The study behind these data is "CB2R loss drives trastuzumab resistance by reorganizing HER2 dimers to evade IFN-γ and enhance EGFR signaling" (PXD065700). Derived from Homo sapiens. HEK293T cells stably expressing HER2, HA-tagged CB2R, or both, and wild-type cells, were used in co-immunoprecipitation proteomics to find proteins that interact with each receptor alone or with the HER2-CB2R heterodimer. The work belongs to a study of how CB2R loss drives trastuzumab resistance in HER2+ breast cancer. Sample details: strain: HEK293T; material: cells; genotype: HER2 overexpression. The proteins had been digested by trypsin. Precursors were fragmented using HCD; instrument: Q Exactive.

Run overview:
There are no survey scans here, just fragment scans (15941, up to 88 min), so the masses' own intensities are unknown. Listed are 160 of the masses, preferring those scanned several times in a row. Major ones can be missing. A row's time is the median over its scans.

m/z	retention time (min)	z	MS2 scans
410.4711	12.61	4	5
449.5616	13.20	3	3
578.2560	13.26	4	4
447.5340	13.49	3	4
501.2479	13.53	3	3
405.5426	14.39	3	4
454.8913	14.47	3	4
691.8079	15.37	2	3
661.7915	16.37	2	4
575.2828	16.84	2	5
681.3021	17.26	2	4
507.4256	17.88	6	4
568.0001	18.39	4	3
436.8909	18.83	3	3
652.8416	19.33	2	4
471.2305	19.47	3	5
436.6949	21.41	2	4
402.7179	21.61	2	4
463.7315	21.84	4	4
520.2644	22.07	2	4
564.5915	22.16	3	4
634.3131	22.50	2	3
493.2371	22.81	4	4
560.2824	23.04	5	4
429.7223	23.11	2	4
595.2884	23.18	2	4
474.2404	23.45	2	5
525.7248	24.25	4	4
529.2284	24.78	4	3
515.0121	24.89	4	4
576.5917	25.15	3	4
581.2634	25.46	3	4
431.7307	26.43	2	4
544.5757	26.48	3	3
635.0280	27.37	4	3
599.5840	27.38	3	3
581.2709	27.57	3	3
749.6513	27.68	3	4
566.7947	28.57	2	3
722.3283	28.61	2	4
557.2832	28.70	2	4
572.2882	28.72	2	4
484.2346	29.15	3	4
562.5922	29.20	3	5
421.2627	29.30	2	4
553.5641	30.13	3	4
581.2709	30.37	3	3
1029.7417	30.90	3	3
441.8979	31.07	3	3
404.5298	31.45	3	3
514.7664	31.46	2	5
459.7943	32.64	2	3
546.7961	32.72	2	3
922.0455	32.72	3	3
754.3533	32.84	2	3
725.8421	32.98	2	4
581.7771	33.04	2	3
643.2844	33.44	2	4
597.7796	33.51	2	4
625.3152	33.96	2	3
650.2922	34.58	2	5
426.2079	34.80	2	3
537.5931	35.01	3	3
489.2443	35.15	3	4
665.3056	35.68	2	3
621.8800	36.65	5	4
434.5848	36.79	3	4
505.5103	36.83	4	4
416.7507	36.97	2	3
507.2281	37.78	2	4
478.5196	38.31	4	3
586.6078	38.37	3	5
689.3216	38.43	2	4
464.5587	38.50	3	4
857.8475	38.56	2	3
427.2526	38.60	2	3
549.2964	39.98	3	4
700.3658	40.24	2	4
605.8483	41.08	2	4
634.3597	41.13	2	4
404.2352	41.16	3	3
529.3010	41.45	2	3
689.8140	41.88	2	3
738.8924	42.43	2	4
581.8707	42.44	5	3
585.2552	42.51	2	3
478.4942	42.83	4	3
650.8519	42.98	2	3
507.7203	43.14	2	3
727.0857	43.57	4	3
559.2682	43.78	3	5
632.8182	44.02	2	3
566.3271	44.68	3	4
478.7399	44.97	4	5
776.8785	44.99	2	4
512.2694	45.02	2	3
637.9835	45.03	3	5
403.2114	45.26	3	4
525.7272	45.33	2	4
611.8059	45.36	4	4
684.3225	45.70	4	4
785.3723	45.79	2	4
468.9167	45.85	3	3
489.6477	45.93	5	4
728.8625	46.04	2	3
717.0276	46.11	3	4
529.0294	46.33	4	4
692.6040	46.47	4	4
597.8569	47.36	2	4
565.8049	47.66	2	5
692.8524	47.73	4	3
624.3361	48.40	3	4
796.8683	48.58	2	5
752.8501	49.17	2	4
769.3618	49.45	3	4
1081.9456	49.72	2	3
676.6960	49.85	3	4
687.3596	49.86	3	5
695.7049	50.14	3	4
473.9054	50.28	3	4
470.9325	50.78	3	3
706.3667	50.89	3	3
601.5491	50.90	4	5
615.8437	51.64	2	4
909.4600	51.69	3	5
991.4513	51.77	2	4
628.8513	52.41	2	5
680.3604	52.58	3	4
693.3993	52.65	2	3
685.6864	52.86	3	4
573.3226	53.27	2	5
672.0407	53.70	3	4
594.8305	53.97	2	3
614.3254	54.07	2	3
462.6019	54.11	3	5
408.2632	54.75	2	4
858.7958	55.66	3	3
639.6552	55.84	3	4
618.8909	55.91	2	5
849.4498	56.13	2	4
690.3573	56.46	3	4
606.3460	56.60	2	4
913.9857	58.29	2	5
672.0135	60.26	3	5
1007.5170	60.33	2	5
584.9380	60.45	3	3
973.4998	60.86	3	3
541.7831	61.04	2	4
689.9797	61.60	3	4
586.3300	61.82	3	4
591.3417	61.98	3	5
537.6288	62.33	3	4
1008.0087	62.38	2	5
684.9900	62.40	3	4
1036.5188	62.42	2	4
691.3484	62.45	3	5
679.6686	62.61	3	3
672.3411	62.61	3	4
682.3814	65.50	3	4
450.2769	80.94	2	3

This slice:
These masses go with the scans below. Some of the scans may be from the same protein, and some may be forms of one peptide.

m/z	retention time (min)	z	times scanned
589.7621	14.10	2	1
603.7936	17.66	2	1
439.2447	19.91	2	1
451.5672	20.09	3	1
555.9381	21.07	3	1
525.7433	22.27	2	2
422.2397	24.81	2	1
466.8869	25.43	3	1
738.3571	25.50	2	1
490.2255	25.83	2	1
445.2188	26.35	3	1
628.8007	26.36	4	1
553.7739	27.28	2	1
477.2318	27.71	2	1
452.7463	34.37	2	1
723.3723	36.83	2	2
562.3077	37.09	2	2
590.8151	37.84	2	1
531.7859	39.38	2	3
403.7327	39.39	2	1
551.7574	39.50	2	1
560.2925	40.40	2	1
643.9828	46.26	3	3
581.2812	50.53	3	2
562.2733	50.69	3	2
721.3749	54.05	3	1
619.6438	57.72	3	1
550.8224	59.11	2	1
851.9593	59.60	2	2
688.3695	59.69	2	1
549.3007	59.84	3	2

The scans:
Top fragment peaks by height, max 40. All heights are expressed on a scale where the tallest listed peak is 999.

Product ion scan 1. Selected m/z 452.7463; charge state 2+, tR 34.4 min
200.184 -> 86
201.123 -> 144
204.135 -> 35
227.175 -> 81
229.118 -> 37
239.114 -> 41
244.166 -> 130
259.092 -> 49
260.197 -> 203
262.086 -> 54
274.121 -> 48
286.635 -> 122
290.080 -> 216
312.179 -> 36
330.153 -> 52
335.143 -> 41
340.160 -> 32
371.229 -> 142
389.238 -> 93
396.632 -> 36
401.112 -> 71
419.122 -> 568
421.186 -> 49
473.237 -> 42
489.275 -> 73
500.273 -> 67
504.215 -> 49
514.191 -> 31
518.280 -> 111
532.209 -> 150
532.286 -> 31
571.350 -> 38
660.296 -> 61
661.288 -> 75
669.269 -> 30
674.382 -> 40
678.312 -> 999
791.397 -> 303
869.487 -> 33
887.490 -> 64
Likeliest peptide: LLC(+57.02)EELK, probability 50% or LIC(+57.02)EELK, probability 50%
Leucine and isoleucine cannot be told apart here.
Assignments for the first candidate: [(227.175, "b2"), (259.092, "int. EE"), (260.197, "y2"), (262.086, "int. C(+57.02)E-CO"), (274.121, "int. LC(+57.02)"), (290.080, "int. C(+57.02)E"), (371.229, "y3-H2O"), (389.238, "y3"), (401.112, "int. C(+57.02)EE-H2O"), (419.122, "int. C(+57.02)EE"), (500.273, "y4-H2O"), (518.280, "y4"), (532.209, "int. LC(+57.02)EE"), (660.296, "y5-H2O"), (661.288, "y5-NH3"), (678.312, "y5"), (791.397, "y6")]

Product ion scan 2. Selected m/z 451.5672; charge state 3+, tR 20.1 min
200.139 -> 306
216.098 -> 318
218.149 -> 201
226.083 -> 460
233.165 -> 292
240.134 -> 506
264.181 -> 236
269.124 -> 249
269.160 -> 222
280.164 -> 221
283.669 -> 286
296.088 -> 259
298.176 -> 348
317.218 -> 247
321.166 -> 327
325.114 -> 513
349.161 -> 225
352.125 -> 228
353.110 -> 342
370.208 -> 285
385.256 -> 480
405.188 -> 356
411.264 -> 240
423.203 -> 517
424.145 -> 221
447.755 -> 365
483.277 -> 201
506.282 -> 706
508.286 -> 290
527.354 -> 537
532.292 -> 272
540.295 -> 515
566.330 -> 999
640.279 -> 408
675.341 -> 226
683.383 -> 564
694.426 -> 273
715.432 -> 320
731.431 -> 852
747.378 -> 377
Likeliest peptide: ENSGAAEKPVTIH, probability 99%
Assignments: [(216.098, "a2"), (226.083, "b2-H2O"), (269.160, "y2"), (280.164, "int. PVT-H2O"), (283.669, "y5^2"), (298.176, "int. PVT"), (370.208, "y3"), (447.755, "y8^2"), (483.277, "y9^2"), (566.330, "y5"), (694.426, "y6")]

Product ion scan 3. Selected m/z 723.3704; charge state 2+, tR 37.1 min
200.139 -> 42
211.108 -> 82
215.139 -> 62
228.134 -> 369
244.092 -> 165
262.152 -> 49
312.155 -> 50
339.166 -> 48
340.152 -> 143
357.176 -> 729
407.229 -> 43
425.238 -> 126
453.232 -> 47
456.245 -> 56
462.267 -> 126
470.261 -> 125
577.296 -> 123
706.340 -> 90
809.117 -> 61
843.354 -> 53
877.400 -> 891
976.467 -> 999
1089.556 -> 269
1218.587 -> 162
Likeliest peptide: LNEIVGNEDTVSR, probability 99%
Assignments: [(200.139, "a2"), (211.108, "b2-NH3"), (228.134, "b2"), (244.092, "int. NE"), (262.152, "y2"), (339.166, "b3-H2O"), (340.152, "b3-NH3"), (357.176, "b3"), (453.232, "b4-NH3"), (456.245, "int. NEIV"), (462.267, "y4"), (470.261, "b4"), (577.296, "y5"), (706.340, "y6"), (877.400, "y8"), (976.467, "y9"), (1089.556, "y10"), (1218.587, "y11")]

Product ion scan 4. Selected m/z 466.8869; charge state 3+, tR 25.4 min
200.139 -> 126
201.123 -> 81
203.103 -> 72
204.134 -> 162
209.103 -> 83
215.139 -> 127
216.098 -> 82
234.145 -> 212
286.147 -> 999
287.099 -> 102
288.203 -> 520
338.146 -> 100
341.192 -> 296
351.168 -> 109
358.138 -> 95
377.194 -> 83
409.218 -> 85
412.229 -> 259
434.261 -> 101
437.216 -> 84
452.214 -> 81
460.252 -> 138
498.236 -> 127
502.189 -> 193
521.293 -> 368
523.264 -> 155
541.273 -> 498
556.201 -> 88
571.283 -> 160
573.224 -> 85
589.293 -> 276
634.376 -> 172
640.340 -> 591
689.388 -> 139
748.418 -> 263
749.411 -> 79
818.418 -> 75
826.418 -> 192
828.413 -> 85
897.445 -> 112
Likeliest peptide: (+57.02)-ASNGDAWVEAHGK, probability 70%
Assignments: [(204.134, "y2"), (216.098, "b2"), (287.099, "int. NGD"), (338.146, "int. EAH"), (341.192, "y3"), (358.138, "int. NGDA"), (412.229, "y4"), (437.216, "int. VEAH"), (498.236, "y9-NH3^2"), (502.189, "b5"), (523.264, "y5-H2O"), (541.273, "y5"), (556.201, "b6-NH3"), (573.224, "b6"), (640.340, "y6"), (826.418, "y7"), (897.445, "y8")]

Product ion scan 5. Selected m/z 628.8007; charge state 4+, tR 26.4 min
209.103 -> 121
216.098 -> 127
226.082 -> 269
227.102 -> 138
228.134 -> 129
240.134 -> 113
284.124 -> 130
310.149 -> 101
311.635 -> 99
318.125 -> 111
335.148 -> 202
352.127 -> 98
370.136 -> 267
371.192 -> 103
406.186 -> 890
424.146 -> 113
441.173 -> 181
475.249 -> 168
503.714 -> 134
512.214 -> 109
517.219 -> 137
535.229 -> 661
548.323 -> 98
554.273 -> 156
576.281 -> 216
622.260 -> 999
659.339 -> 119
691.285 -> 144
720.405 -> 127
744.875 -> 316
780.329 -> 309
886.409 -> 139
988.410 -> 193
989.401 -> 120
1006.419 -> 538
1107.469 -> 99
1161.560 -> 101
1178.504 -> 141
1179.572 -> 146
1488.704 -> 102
Likeliest peptide: ENSGAAEKPVTIHATPEGTSEAC(+57.02)R, probability 90%
Assignments: [(209.103, "int. HA"), (216.098, "a2"), (226.082, "b2-H2O"), (227.102, "int. PE"), (284.124, "int. PEG"), (310.149, "int. HAT"), (311.635, "y5^2"), (318.125, "y2-NH3"), (335.148, "y2"), (370.136, "b4-H2O"), (406.186, "y3"), (441.173, "b5-H2O"), (503.714, "y9^2"), (512.214, "b6-H2O"), (517.219, "y4-H2O"), (535.229, "y4"), (622.260, "y5"), (744.875, "b15-H2O^2"), (780.329, "y7"), (988.410, "y9-H2O"), (989.401, "y9-NH3"), (1006.419, "y9"), (1107.469, "y10"), (1178.504, "y11")]

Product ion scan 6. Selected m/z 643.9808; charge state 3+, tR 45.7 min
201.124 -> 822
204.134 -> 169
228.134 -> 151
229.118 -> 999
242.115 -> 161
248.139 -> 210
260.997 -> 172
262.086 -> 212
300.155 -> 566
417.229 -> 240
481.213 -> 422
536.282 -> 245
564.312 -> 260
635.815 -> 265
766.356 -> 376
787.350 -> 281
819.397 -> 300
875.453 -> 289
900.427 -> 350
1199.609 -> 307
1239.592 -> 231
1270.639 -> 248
Likeliest peptide: VEAVNM(+15.99)AEGIIH(+57.02)DTETK, probability 20% or VEAVNM(+15.99)AEGIIHDTE(+57.02)TK, probability 10% or VEAVNM(+15.99)AEGIIHD(+57.02)TETK, probability 5%
The doubt is over which residue is modified.
Assignments for the first candidate: [(201.124, "a2"), (229.118, "b2"), (262.086, "int. NM(+15.99)"), (300.155, "b3"), (536.282, "int. IIH(+57.02)D"), (635.815, "y11^2"), (766.356, "y13^2"), (787.350, "y6"), (900.427, "y7"), (1199.609, "y10"), (1270.639, "y11")]

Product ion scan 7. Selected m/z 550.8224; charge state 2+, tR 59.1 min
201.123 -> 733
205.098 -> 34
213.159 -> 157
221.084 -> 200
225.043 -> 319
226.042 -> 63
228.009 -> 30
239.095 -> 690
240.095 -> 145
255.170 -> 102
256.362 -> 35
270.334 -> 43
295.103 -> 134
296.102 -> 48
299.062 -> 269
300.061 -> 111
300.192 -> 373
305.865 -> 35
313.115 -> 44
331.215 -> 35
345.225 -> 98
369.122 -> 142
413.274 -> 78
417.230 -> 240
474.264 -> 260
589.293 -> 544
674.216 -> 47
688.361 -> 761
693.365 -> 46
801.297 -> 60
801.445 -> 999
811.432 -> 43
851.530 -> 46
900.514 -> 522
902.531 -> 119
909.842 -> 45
Likeliest peptide: SLVLVDELGR, probability 99%
Assignments: [(201.123, "b2"), (213.159, "int. LV"), (300.192, "b3"), (345.225, "y3"), (413.274, "b4"), (474.264, "y4"), (589.293, "y5"), (688.361, "y6"), (801.445, "y7"), (900.514, "y8")]

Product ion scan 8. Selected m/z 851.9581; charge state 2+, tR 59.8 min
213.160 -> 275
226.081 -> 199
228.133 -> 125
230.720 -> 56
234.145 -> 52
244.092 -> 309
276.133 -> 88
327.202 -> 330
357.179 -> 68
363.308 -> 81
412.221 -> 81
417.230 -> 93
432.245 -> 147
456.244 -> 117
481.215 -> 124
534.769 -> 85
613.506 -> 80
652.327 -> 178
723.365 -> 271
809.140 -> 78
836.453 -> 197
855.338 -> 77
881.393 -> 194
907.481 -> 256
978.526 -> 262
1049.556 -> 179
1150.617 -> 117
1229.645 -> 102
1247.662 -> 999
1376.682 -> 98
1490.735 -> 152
Likeliest peptide: VINEPTAAALAYGLD(+57.02)K, probability 55%
Assignments: [(213.160, "b2"), (226.081, "int. NE-H2O"), (228.133, "int. IN"), (244.092, "int. NE"), (327.202, "b3"), (432.245, "y3"), (456.244, "b4"), (652.327, "y5"), (723.365, "y6"), (836.453, "y7"), (907.481, "y8"), (978.526, "y9"), (1049.556, "y10"), (1150.617, "y11"), (1229.645, "y12-H2O"), (1247.662, "y12"), (1376.682, "y13"), (1490.735, "y14")]

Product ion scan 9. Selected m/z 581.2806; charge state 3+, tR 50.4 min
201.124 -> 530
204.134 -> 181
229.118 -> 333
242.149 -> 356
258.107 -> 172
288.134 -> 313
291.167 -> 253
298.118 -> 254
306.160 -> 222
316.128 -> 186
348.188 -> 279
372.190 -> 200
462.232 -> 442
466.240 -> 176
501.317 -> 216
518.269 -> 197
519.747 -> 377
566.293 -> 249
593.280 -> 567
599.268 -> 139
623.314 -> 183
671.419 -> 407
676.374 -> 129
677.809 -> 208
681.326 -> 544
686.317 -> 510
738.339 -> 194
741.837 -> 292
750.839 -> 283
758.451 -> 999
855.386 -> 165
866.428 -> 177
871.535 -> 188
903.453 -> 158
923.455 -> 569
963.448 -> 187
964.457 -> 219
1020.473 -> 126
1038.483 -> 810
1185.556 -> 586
Likeliest peptide: no reliable match

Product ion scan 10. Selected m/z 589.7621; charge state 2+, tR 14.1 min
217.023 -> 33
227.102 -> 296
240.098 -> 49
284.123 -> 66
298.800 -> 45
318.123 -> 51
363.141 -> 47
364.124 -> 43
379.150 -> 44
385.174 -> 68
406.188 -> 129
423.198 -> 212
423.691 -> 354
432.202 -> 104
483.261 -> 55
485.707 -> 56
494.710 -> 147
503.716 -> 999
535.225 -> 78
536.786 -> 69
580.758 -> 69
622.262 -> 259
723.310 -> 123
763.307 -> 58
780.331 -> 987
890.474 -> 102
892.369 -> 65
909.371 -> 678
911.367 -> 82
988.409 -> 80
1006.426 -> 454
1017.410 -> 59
Compared with scan 5, the neutral mass is about 1333.66 Da lighter. The peaks in common include that scan's y3, y4, y5, y7, y9 and y9^2.
Likeliest peptide: ATPEGTSEAC(+57.02)R, probability 99%
Assignments: [(227.102, "int. PE"), (284.123, "int. PEG"), (318.123, "y2-NH3"), (385.174, "int. TPEG"), (406.188, "y3"), (494.710, "y9-H2O^2"), (503.716, "y9^2"), (535.225, "y4"), (580.758, "p-H2O^2"), (622.262, "y5"), (723.310, "y6"), (763.307, "y7-NH3"), (780.331, "y7"), (909.371, "y8"), (988.409, "y9-H2O"), (1006.426, "y9")]

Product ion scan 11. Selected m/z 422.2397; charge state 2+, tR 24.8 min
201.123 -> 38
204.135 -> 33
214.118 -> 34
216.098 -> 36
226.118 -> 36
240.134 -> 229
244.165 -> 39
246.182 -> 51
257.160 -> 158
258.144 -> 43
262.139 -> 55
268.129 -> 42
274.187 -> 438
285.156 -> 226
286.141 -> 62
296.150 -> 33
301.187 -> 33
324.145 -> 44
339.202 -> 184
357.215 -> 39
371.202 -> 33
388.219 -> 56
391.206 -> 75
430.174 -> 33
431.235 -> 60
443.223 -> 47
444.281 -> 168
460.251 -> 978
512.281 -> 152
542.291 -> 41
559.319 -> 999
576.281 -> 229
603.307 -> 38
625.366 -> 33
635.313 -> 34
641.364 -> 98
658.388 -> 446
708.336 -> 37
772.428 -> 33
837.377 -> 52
Likeliest peptide: ANVVGEVR, probability 99%
Assignments: [(214.118, "int. NV"), (257.160, "a3"), (268.129, "b3-NH3"), (274.187, "y2"), (285.156, "b3"), (286.141, "int. VGE"), (443.223, "y4-NH3"), (460.251, "y4"), (542.291, "y5-NH3"), (559.319, "y5"), (641.364, "y6-NH3"), (658.388, "y6"), (772.428, "y7")]

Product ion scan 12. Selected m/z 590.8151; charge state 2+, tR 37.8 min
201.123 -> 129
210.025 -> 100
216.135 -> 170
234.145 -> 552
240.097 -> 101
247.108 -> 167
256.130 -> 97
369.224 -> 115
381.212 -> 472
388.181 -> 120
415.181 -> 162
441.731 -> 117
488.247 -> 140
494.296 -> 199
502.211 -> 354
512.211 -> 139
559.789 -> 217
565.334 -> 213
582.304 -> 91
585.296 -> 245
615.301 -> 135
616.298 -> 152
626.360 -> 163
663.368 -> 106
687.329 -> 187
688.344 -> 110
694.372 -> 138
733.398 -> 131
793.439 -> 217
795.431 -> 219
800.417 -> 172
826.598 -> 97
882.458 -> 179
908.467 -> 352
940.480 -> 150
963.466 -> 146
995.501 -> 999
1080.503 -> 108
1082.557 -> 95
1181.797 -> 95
Likeliest peptide: (+57.02)-KSDVEAIFSK, probability 85% or K(+57.02)SDVEAIFSK, probability 5%
The doubt is over which residue is modified.
Assignments for the first candidate: [(216.135, "y2-H2O"), (234.145, "y2"), (256.130, "b2-NH3"), (381.212, "y3"), (388.181, "b3"), (415.181, "int. DVEA"), (494.296, "y4"), (565.334, "y5"), (582.304, "p-NH3^2"), (616.298, "b5"), (687.329, "b6"), (694.372, "y6"), (793.439, "y7"), (800.417, "b7"), (908.467, "y8"), (995.501, "y9")]

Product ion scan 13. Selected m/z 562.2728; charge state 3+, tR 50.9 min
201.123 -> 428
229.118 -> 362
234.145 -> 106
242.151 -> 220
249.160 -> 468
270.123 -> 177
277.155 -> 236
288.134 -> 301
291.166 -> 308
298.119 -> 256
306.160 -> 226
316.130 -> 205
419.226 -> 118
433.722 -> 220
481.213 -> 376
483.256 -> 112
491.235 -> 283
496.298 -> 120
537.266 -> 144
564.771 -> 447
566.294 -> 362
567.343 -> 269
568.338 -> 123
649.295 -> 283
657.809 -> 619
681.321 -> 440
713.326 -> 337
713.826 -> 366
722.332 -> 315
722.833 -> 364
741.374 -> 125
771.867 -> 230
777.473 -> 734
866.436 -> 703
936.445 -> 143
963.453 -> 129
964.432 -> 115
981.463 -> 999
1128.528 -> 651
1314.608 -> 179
Likeliest peptide: AAVEWFDGKDFQGSK, probability 99%
Assignments: [(201.123, "int. VE-CO"), (229.118, "int. VE"), (234.145, "y2"), (242.151, "b3"), (288.134, "int. EW-CO"), (291.166, "y3"), (298.119, "int. EW-H2O"), (316.130, "int. EW"), (419.226, "y4"), (433.722, "y8^2"), (491.235, "y9^2"), (564.771, "y10^2"), (566.294, "y5"), (649.295, "y11-NH3^2"), (657.809, "y11^2"), (681.321, "y6"), (713.326, "y12-H2O^2"), (713.826, "y12-H2O^2 isotope"), (722.332, "y12^2"), (722.833, "y12^2 isotope"), (771.867, "y13^2"), (866.436, "y8"), (963.453, "y9-H2O"), (964.432, "y9-NH3"), (981.463, "y9"), (1128.528, "y10"), (1314.608, "y11")]

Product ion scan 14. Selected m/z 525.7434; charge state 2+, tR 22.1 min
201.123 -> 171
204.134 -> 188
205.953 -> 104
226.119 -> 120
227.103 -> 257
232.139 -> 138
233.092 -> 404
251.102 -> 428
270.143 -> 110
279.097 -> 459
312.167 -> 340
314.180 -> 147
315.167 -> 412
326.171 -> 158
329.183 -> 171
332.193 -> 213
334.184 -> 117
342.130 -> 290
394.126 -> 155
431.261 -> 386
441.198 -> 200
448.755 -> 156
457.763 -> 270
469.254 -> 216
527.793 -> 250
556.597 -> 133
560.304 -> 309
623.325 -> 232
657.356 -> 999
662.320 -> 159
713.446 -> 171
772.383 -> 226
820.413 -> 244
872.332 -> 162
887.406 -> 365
Likeliest peptide: no peptide assigned

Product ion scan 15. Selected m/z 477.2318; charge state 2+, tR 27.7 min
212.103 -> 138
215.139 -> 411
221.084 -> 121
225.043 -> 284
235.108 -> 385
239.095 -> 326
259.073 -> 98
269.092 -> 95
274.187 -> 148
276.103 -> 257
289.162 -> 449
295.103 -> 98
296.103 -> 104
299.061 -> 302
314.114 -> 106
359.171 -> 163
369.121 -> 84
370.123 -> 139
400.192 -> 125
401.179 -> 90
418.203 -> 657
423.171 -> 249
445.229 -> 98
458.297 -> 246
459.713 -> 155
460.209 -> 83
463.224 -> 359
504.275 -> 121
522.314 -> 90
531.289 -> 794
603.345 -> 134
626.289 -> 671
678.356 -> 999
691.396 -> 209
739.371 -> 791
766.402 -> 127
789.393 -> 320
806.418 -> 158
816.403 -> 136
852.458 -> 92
Likeliest peptide: M(+15.99)QFIEGGR, probability 99%
Assignments: [(212.103, "b2-CH4SO"), (259.073, "b2-NH3"), (276.103, "b2"), (289.162, "y3"), (359.171, "b3-CH4SO"), (400.192, "y4-H2O"), (401.179, "y4-NH3"), (418.203, "y4"), (423.171, "b3"), (445.229, "p-CH4SO^2"), (531.289, "y5"), (678.356, "y6"), (789.393, "y7-NH3"), (806.418, "y7")]

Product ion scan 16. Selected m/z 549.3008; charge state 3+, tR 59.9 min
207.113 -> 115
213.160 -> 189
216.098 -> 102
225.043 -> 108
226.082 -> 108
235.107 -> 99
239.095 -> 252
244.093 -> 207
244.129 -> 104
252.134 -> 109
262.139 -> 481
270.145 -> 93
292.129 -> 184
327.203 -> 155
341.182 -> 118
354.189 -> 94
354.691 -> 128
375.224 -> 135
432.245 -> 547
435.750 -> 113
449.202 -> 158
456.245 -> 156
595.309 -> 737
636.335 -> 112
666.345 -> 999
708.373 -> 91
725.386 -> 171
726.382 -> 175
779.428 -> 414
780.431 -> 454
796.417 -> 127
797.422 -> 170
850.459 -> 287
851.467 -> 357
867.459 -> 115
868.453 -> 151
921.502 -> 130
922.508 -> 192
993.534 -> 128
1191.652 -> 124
Likeliest peptide: VINEPTAAALAYGLDK, probability 99%
Assignments: [(207.113, "int. AY-CO"), (213.160, "b2"), (216.098, "int. NE-CO"), (226.082, "int. NE-H2O"), (235.107, "int. AY"), (244.093, "int. NE"), (244.129, "y2-H2O"), (252.134, "int. PTA-H2O"), (262.139, "y2"), (270.145, "int. PTA"), (292.129, "int. AYG"), (327.203, "b3"), (341.182, "int. PTAA"), (375.224, "y3"), (432.245, "y4"), (449.202, "int. YGLD"), (456.245, "b4"), (595.309, "y5"), (636.335, "b6-H2O"), (666.345, "y6"), (725.386, "b7"), (779.428, "y7"), (796.417, "b8"), (850.459, "y8"), (867.459, "b9"), (921.502, "y9")]

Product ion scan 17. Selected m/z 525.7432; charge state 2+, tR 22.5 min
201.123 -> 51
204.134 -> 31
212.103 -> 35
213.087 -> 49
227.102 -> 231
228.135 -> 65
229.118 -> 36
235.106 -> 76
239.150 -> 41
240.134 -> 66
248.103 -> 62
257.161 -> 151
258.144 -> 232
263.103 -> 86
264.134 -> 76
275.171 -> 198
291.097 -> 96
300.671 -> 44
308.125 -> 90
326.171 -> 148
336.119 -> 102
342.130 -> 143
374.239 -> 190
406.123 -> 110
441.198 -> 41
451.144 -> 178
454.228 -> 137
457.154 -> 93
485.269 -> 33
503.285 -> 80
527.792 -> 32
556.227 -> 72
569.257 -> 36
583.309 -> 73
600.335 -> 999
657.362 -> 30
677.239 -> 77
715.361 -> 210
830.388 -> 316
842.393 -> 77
Likeliest peptide: (+57.02)-YDDPEVQK, probability 90%
Assignments: [(201.123, "int. EV-CO"), (213.087, "int. DP"), (227.102, "int. PE"), (228.135, "int. VQ"), (229.118, "int. EV"), (257.161, "y2-H2O"), (258.144, "y2-NH3"), (275.171, "y2"), (300.671, "y5^2"), (308.125, "a2"), (326.171, "int. PEV"), (336.119, "b2"), (342.130, "int. DPE"), (374.239, "y3"), (441.198, "int. DPEV"), (451.144, "b3"), (454.228, "int. PEVQ"), (457.154, "int. DDPE"), (485.269, "y4-H2O"), (503.285, "y4"), (583.309, "y5-NH3"), (600.335, "y5"), (677.239, "b5"), (715.361, "y6"), (830.388, "y7")]

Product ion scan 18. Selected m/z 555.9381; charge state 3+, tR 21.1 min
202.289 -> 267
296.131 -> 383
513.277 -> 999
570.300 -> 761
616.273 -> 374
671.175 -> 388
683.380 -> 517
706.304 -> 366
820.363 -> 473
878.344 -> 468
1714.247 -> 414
Likeliest peptide: M(+15.99)KETAENYLGH(+57.02)TAK, probability 35%
Assignments: [(513.277, "y4"), (570.300, "y5"), (683.380, "y6"), (706.304, "b6"), (820.363, "b7")]

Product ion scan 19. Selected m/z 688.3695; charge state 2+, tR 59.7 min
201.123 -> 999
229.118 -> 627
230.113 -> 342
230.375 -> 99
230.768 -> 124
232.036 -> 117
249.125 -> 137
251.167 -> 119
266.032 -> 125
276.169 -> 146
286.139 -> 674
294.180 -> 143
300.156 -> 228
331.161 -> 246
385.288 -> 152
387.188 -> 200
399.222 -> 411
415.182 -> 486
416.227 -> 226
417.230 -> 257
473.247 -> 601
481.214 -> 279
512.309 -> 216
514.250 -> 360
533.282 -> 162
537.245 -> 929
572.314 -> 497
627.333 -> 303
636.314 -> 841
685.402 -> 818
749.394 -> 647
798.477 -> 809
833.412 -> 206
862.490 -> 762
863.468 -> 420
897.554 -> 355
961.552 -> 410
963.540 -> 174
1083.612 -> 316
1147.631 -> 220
Likeliest peptide: DIGEVILVGGM(+15.99)TR, probability 99%
Assignments: [(201.123, "a2"), (229.118, "b2"), (276.169, "y2"), (286.139, "b3"), (300.156, "int. IGE"), (387.188, "a4"), (399.222, "int. IGEV"), (415.182, "b4"), (416.227, "y4-CH4SO"), (473.247, "y5-CH4SO"), (514.250, "b5"), (537.245, "y5"), (572.314, "y6-CH4SO"), (627.333, "b6"), (636.314, "y6"), (685.402, "y7-CH4SO"), (749.394, "y7"), (862.490, "y8"), (897.554, "y9-CH4SO"), (961.552, "y9"), (1083.612, "y11-CH4SO")]

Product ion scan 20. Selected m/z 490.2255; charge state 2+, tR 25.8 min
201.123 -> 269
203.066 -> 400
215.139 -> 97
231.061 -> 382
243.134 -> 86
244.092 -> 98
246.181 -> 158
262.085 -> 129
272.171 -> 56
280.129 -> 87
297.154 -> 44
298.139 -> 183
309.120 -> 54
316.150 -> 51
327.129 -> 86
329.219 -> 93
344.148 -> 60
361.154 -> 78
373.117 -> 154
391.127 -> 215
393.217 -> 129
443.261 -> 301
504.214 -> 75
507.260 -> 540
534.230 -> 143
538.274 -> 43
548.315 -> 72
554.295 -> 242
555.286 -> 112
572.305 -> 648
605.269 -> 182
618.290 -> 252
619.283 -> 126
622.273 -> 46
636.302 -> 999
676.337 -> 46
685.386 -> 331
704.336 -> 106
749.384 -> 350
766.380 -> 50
Likeliest peptide: DDIENM(+15.99)VK, probability 99%
Assignments: [(203.066, "a2"), (215.139, "int. IE-CO"), (231.061, "b2"), (243.134, "int. IE"), (244.092, "int. EN"), (246.181, "y2"), (262.085, "int. NM(+15.99)"), (316.150, "a3"), (329.219, "y3-CH4SO"), (344.148, "b3"), (361.154, "int. NM(+15.99)V"), (373.117, "int. ENM(+15.99)-H2O"), (391.127, "int. ENM(+15.99)"), (393.217, "y3"), (443.261, "y4-CH4SO"), (504.214, "int. IENM(+15.99)"), (507.260, "y4"), (572.305, "y5-CH4SO"), (618.290, "y5-H2O"), (636.302, "y5"), (685.386, "y6-CH4SO"), (749.384, "y6")]

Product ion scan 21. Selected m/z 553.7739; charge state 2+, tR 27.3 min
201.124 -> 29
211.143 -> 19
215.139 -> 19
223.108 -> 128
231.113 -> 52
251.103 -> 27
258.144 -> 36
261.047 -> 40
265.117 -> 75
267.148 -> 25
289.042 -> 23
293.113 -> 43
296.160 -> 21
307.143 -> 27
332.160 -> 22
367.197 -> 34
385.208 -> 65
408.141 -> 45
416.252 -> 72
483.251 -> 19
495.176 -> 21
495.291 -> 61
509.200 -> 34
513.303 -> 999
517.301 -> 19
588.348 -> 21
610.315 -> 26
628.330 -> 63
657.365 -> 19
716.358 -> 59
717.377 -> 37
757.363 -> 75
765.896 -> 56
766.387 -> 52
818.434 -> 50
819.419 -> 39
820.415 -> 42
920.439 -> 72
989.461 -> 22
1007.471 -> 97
Likeliest peptide: VSYEDPPTAK, probability 99%
Assignments: [(201.124, "y2-NH3"), (223.108, "int. SY-CO"), (251.103, "int. SY"), (265.117, "int. YE-CO"), (293.113, "int. YE"), (296.160, "int. PPT"), (332.160, "b3-H2O"), (367.197, "int. PPTA"), (408.141, "int. YED"), (416.252, "y4"), (495.176, "int. SYED"), (495.291, "y5-H2O"), (513.303, "y5"), (610.315, "y6-H2O"), (628.330, "y6"), (920.439, "y8"), (989.461, "y9-H2O"), (1007.471, "y9")]

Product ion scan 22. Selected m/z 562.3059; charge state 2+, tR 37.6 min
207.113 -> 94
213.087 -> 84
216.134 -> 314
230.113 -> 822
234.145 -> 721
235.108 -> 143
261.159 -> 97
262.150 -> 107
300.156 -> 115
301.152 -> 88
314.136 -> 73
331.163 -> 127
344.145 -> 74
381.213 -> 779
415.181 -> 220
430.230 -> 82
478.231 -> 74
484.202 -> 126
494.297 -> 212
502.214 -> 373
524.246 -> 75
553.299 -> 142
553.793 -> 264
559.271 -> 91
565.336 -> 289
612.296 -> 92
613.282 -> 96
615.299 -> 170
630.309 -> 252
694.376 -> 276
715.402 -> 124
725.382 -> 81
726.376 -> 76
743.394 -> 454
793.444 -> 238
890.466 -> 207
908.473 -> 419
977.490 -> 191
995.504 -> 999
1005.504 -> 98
Against scan 12, this peptide measures about 57.02 Da lighter. Shared peaks include that scan's y2, y3, y4, y5, y6, y7, y8 and y9. Shifted by that mass: scan 12's b3 to 331.163, b5 to 559.271, b6 to 630.309, b7 to 743.394.
Likeliest peptide: KSDVEAIFSK, probability 99%
Assignments: [(207.113, "int. FS-CO"), (216.134, "b2"), (234.145, "y2"), (235.108, "int. FS"), (261.159, "int. IF"), (300.156, "int. VEA"), (314.136, "b3-NH3"), (331.163, "b3"), (344.145, "int. DVE"), (381.213, "y3"), (415.181, "int. DVEA"), (430.230, "b4"), (494.297, "y4"), (553.299, "p-H2O^2"), (553.793, "p-NH3^2"), (559.271, "b5"), (565.336, "y5"), (612.296, "b6-H2O"), (613.282, "b6-NH3"), (630.309, "b6"), (694.376, "y6"), (715.402, "a7"), (725.382, "b7-H2O"), (743.394, "b7"), (793.444, "y7"), (890.466, "b8"), (908.473, "y8"), (977.490, "b9"), (995.504, "y9")]

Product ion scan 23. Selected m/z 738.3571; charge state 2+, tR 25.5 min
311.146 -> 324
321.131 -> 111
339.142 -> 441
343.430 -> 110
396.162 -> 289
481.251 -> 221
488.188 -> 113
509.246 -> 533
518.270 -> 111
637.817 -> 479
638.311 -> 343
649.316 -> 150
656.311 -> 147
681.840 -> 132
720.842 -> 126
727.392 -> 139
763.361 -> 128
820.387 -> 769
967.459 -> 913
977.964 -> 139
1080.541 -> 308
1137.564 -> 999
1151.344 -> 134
Likeliest peptide: GGSHGLFGNSTAQSR, probability 99%
Assignments: [(311.146, "a4"), (321.131, "b4-H2O"), (339.142, "b4"), (396.162, "b5"), (481.251, "a6"), (509.246, "b6"), (637.817, "y12^2"), (638.311, "b7-H2O"), (649.316, "y6"), (656.311, "b7"), (763.361, "y7"), (820.387, "y8"), (967.459, "y9"), (1080.541, "y10"), (1137.564, "y11")]

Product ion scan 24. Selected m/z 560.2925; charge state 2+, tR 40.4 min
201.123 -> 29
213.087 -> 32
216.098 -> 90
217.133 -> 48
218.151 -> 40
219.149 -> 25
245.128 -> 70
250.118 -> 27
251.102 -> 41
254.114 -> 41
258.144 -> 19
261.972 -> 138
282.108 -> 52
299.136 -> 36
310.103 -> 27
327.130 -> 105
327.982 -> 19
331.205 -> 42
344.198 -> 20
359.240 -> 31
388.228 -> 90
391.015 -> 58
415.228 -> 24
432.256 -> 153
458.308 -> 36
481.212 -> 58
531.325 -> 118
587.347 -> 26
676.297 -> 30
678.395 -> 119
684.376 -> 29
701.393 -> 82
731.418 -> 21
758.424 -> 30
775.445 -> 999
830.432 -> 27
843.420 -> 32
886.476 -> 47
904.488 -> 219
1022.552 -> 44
Likeliest peptide: (+57.02)-GTEPFVTGVR, probability 35%
Assignments: [(201.123, "int. VT"), (216.098, "b2"), (217.133, "int. PF-CO"), (245.128, "int. PF"), (258.144, "int. VTG"), (327.130, "b3-H2O"), (331.205, "y3"), (344.198, "int. PFV"), (388.228, "y7^2"), (415.228, "y4-NH3"), (432.256, "y4"), (531.325, "y5"), (678.395, "y6"), (758.424, "y7-NH3"), (775.445, "y7"), (886.476, "y8-H2O"), (904.488, "y8")]

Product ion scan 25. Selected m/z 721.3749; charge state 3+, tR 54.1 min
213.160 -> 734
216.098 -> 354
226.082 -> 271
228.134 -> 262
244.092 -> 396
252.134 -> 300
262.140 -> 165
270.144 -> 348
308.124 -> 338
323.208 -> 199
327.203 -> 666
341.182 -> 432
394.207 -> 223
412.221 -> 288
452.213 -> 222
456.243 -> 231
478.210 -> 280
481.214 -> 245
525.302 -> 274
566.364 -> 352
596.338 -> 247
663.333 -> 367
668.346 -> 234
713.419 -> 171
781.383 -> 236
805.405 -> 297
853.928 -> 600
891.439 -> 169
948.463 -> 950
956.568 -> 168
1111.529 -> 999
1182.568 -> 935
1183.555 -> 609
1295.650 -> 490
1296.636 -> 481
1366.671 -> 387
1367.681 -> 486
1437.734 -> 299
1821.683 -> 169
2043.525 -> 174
Relative to scan 16, this peptide measures about 516.22 Da heavier. Recurring here: scan 16's b2, b3, b4 and y2. Moved by the same mass: that scan's y3 to 891.439 (y7 here), y4 to 948.463 (y8 here), y5 to 1111.529 (y9 here), y6 to 1182.568 (y10 here), y7 to 1295.650 (y11 here).
Likeliest peptide: VINEPTAAALAYGLDK(+57.02)SEDK, probability 70% or VINEPTAAALAYGLDKSE(+57.02)DK, probability 15%
The doubt is over which residue is modified.
Assignments for the first candidate: [(213.160, "b2"), (216.098, "int. NE-CO"), (226.082, "int. NE-H2O"), (228.134, "int. IN"), (244.092, "int. NE"), (252.134, "int. PTA-H2O"), (262.140, "y2"), (270.144, "int. PTA"), (327.203, "b3"), (341.182, "int. PTAA"), (412.221, "int. PTAAA"), (456.243, "b4"), (478.210, "y4"), (525.302, "int. PTAAAL"), (663.333, "y5"), (805.405, "y15^2"), (853.928, "y16^2"), (891.439, "y7"), (948.463, "y8"), (1111.529, "y9"), (1182.568, "y10"), (1295.650, "y11"), (1366.671, "y12"), (1367.681, "y12 isotope"), (1437.734, "y13")]

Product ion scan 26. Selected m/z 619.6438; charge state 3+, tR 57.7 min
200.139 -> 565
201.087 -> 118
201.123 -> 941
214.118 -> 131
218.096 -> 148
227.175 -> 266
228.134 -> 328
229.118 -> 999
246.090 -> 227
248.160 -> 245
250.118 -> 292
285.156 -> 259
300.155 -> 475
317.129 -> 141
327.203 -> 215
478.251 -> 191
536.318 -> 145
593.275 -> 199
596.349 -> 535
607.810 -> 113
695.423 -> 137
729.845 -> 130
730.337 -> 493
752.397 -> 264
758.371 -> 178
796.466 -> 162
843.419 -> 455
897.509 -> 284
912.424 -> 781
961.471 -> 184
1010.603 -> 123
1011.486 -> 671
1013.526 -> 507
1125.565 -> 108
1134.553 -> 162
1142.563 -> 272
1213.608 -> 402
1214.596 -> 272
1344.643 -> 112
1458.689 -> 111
Likeliest peptide: VEAVNMAEGIIHDTETK, probability 99%
Assignments: [(201.087, "int. EA"), (201.123, "a2"), (214.118, "int. VN"), (218.096, "int. NM-CO"), (227.175, "int. II"), (229.118, "b2"), (246.090, "int. NM"), (248.160, "y2"), (285.156, "int. AVN"), (300.155, "b3"), (317.129, "int. NMA"), (478.251, "y4"), (593.275, "y5"), (729.845, "y13^2"), (730.337, "y6"), (843.419, "y7"), (1013.526, "y9"), (1142.563, "y10"), (1213.608, "y11"), (1344.643, "y12"), (1458.689, "y13")]
Apparently also in the isolation window: NLVC(+57.02)TDLFTR (2+, m/z 619.82): b2 228.134, b3 327.203, y4 536.318, y6 752.397, y7 912.424, y8 1011.486

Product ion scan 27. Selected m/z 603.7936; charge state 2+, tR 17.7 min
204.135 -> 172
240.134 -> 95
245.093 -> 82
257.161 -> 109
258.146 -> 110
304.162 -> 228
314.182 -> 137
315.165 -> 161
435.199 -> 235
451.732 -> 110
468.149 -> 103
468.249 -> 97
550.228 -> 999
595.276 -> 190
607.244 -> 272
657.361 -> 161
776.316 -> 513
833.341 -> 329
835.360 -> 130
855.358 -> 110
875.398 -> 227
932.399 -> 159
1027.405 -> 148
Likeliest peptide: RYDDPE(+57.02)VQK, probability 35% or RYDDPEVQK(+57.02), probability 35%
The doubt is over which residue is modified.
Assignments for the first candidate: [(257.161, "y2-H2O"), (258.146, "y2-NH3"), (435.199, "b3"), (550.228, "b4"), (595.276, "p-NH3^2"), (657.361, "y5"), (833.341, "b6"), (932.399, "b7")]

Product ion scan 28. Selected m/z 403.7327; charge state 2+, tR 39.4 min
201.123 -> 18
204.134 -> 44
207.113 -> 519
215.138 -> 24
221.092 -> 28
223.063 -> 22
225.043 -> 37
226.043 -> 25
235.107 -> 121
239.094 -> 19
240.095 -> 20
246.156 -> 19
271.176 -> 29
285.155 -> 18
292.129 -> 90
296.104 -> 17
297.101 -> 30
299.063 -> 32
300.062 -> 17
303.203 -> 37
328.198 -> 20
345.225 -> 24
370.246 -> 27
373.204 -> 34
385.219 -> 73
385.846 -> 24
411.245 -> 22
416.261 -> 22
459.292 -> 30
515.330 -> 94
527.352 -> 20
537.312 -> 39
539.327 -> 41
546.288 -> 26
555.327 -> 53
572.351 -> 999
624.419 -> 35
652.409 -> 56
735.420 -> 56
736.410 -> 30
Likeliest peptide: AYGIGGLR, probability 98%
Assignments: [(207.113, "a2"), (221.092, "int. YG"), (235.107, "b2"), (271.176, "y2-NH3"), (285.155, "int. GIGG"), (292.129, "b3"), (328.198, "y3-NH3"), (345.225, "y3"), (385.219, "y4-NH3"), (515.330, "y5"), (555.327, "y6-NH3"), (572.351, "y6"), (735.420, "y7")]

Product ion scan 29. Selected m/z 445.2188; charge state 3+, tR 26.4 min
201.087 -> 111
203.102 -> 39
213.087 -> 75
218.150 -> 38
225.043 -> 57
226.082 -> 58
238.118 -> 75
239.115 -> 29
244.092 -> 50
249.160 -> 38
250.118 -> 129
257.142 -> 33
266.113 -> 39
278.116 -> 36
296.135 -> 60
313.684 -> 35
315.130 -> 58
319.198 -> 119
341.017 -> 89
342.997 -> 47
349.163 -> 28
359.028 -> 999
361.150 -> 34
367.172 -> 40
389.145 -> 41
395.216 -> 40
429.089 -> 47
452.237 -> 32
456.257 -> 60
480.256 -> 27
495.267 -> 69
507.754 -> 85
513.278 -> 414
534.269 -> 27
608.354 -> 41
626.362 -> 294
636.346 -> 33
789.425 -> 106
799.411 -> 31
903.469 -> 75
Likeliest peptide: ETAENYLGHTAK, probability 99%
Assignments: [(201.087, "int. AE"), (203.102, "a2"), (213.087, "b2-H2O"), (218.150, "y2"), (226.082, "int. EN-H2O"), (239.115, "int. HT"), (244.092, "int. EN"), (257.142, "y5^2"), (296.135, "int. GHT"), (313.684, "y6^2"), (315.130, "int. AEN"), (319.198, "y3"), (367.172, "int. GHTA"), (395.216, "y7^2"), (452.237, "y8^2"), (456.257, "y4"), (495.267, "y5-H2O"), (507.754, "y9-H2O^2"), (513.278, "y5"), (608.354, "y6-H2O"), (626.362, "y6"), (789.425, "y7"), (903.469, "y8")]

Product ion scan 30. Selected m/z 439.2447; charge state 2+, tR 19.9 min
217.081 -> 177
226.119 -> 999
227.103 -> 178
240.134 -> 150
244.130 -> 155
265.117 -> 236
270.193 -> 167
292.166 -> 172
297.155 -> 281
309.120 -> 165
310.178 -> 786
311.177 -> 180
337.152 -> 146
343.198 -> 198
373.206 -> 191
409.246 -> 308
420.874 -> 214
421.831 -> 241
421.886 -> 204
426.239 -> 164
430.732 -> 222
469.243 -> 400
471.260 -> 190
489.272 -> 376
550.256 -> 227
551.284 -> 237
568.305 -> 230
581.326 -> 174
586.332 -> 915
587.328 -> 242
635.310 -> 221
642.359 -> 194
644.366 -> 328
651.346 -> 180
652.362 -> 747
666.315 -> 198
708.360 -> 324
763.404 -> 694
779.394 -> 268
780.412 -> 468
Likeliest peptide: PQATAVYK, probability 95%
Assignments: [(226.119, "b2"), (244.130, "int. ATA"), (292.166, "y2-H2O"), (297.155, "b3"), (310.178, "y2"), (343.198, "int. ATAV"), (409.246, "y3"), (430.732, "p-NH3^2"), (469.243, "b5"), (551.284, "b6-NH3"), (568.305, "b6"), (581.326, "y5"), (652.362, "y6"), (763.404, "y7-NH3"), (780.412, "y7")]

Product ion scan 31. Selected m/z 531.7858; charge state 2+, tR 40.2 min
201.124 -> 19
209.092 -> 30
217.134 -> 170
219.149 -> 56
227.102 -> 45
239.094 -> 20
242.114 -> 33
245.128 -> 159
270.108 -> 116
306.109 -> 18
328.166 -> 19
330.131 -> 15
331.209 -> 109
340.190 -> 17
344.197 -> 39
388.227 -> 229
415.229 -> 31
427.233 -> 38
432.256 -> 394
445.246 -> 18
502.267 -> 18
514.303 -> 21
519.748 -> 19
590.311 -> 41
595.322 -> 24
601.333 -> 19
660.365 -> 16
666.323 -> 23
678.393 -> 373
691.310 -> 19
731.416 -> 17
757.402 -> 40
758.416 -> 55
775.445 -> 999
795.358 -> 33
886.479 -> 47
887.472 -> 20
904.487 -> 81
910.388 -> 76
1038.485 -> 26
Likeliest peptide: GTEPFVTGVR, probability 99%
Assignments: [(201.124, "int. VT"), (209.092, "int. EP-H2O"), (217.134, "int. PF-CO"), (227.102, "int. EP"), (245.128, "int. PF"), (270.108, "b3-H2O"), (331.209, "y3"), (344.197, "int. PFV"), (388.227, "y7^2"), (415.229, "y4-NH3"), (432.256, "y4"), (445.246, "int. PFVT"), (502.267, "int. PFVTG"), (514.303, "y5-NH3"), (601.333, "int. PFVTGV"), (678.393, "y6"), (758.416, "y7-NH3"), (775.445, "y7"), (886.479, "y8-H2O"), (904.487, "y8")]

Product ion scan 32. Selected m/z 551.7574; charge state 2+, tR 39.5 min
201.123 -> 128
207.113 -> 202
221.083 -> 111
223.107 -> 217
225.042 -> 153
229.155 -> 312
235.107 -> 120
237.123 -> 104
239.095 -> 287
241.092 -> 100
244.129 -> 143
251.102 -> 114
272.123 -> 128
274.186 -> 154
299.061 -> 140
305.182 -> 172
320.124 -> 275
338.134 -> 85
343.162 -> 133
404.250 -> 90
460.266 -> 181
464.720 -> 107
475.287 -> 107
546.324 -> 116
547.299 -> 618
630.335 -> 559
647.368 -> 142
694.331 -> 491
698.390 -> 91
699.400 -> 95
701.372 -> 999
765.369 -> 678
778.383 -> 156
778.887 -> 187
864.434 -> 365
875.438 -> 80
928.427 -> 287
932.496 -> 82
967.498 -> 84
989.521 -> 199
Likeliest peptide: SSYAM(+15.99)SWVR, probability 99%
Assignments: [(274.186, "y2"), (320.124, "b3-H2O"), (338.134, "b3"), (460.266, "y3"), (464.720, "y7^2"), (547.299, "y4"), (630.335, "y5-CH4SO"), (694.331, "y5"), (701.372, "y6-CH4SO"), (765.369, "y6"), (864.434, "y7-CH4SO"), (928.427, "y7")]

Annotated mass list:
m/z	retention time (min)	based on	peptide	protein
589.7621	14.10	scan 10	ATPEGTSEAC(+57.02)R	IGF2BP2
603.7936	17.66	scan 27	RYDDPE(+57.02)VQK (only a guess)	HSPA9, if the peptide is right
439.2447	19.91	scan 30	PQATAVYK	IMPDH2
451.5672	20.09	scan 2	ENSGAAEKPVTIH	IGF2BP2
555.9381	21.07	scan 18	M(+15.99)KETAENYLGH(+57.02)TAK (only a guess)	HSPA9, if the peptide is right
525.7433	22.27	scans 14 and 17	(+57.02)-YDDPEVQK	HSPA9
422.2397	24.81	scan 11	ANVVGEVR	SEC16A
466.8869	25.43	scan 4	(+57.02)-ASNGDAWVEAHGK (uncertain)	HSPA9, if the peptide is right
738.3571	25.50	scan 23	GGSHGLFGNSTAQSR	TNRC6B
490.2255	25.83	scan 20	DDIENM(+15.99)VK	HSPA9
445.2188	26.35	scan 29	ETAENYLGHTAK	HSPA9
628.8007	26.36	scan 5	ENSGAAEKPVTIHATPEGTSEAC(+57.02)R	IGF2BP2
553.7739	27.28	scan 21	VSYEDPPTAK	EWSR1
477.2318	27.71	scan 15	M(+15.99)QFIEGGR	SEC24C (or a close relative)
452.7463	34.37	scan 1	LLC(+57.02)EELK (I or L uncertain)	SEC24C (or a close relative)
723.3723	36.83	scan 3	LNEIVGNEDTVSR	RFC2
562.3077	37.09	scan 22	KSDVEAIFSK	HNRNPC (or a close relative)
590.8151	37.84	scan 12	(+57.02)-KSDVEAIFSK (site uncertain)	HNRNPC (or a close relative)
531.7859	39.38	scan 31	GTEPFVTGVR	SEC24C
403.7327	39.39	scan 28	AYGIGGLR	DPF1
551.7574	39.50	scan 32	SSYAM(+15.99)SWVR	-
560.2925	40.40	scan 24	(+57.02)-GTEPFVTGVR (only a guess)	SEC24C, if the peptide is right
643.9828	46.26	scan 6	VEAVNM(+15.99)AEGIIH(+57.02)DTETK (only a guess)	HSPA9, if the peptide is right
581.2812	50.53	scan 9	unknown	-
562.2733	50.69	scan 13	AAVEWFDGKDFQGSK	EWSR1
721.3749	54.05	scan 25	VINEPTAAALAYGLDK(+57.02)SEDK (site uncertain)	HSPA9
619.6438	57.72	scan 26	VEAVNMAEGIIHDTETK	HSPA9
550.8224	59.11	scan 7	SLVLVDELGR	MSH6
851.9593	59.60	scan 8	VINEPTAAALAYGLD(+57.02)K (uncertain)	HSPA9, if the peptide is right
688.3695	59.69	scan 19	DIGEVILVGGM(+15.99)TR	HSPA9
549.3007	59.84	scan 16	VINEPTAAALAYGLDK	HSPA9

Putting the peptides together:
- Scans 1, 15 and 31: 3 peptides of Protein transport protein Sec24C (SEC24C, P53992). These scans cover residues 341-350, 436-443 and 522-528 of its 1094 residues. 2 of the peptides could also come from a close relative. Scan 24 may belong here too.
- Scans 2, 5 and 10: 3 peptides of Insulin-like growth factor 2 mRNA-binding protein 2 (IGF2BP2, Q9Y6M1). These scans cover residues 233-256 of its 599 residues.
- Scans 13 and 21: 2 peptides of RNA-binding protein EWS (EWSR1, Q01844). These scans cover residues 415-439 of its 656 residues.
- Scans 16, 17, 19, 20, 25, 26 and 29: 7 peptides of Stress-70 protein, mitochondrial (HSPA9, P38646). These scans cover residues 128-135, 176-187, 219-238, 379-391, 556-563 and 579-595 of its 679 residues. Scans 4, 6, 8, 18 and 27 may belong here too.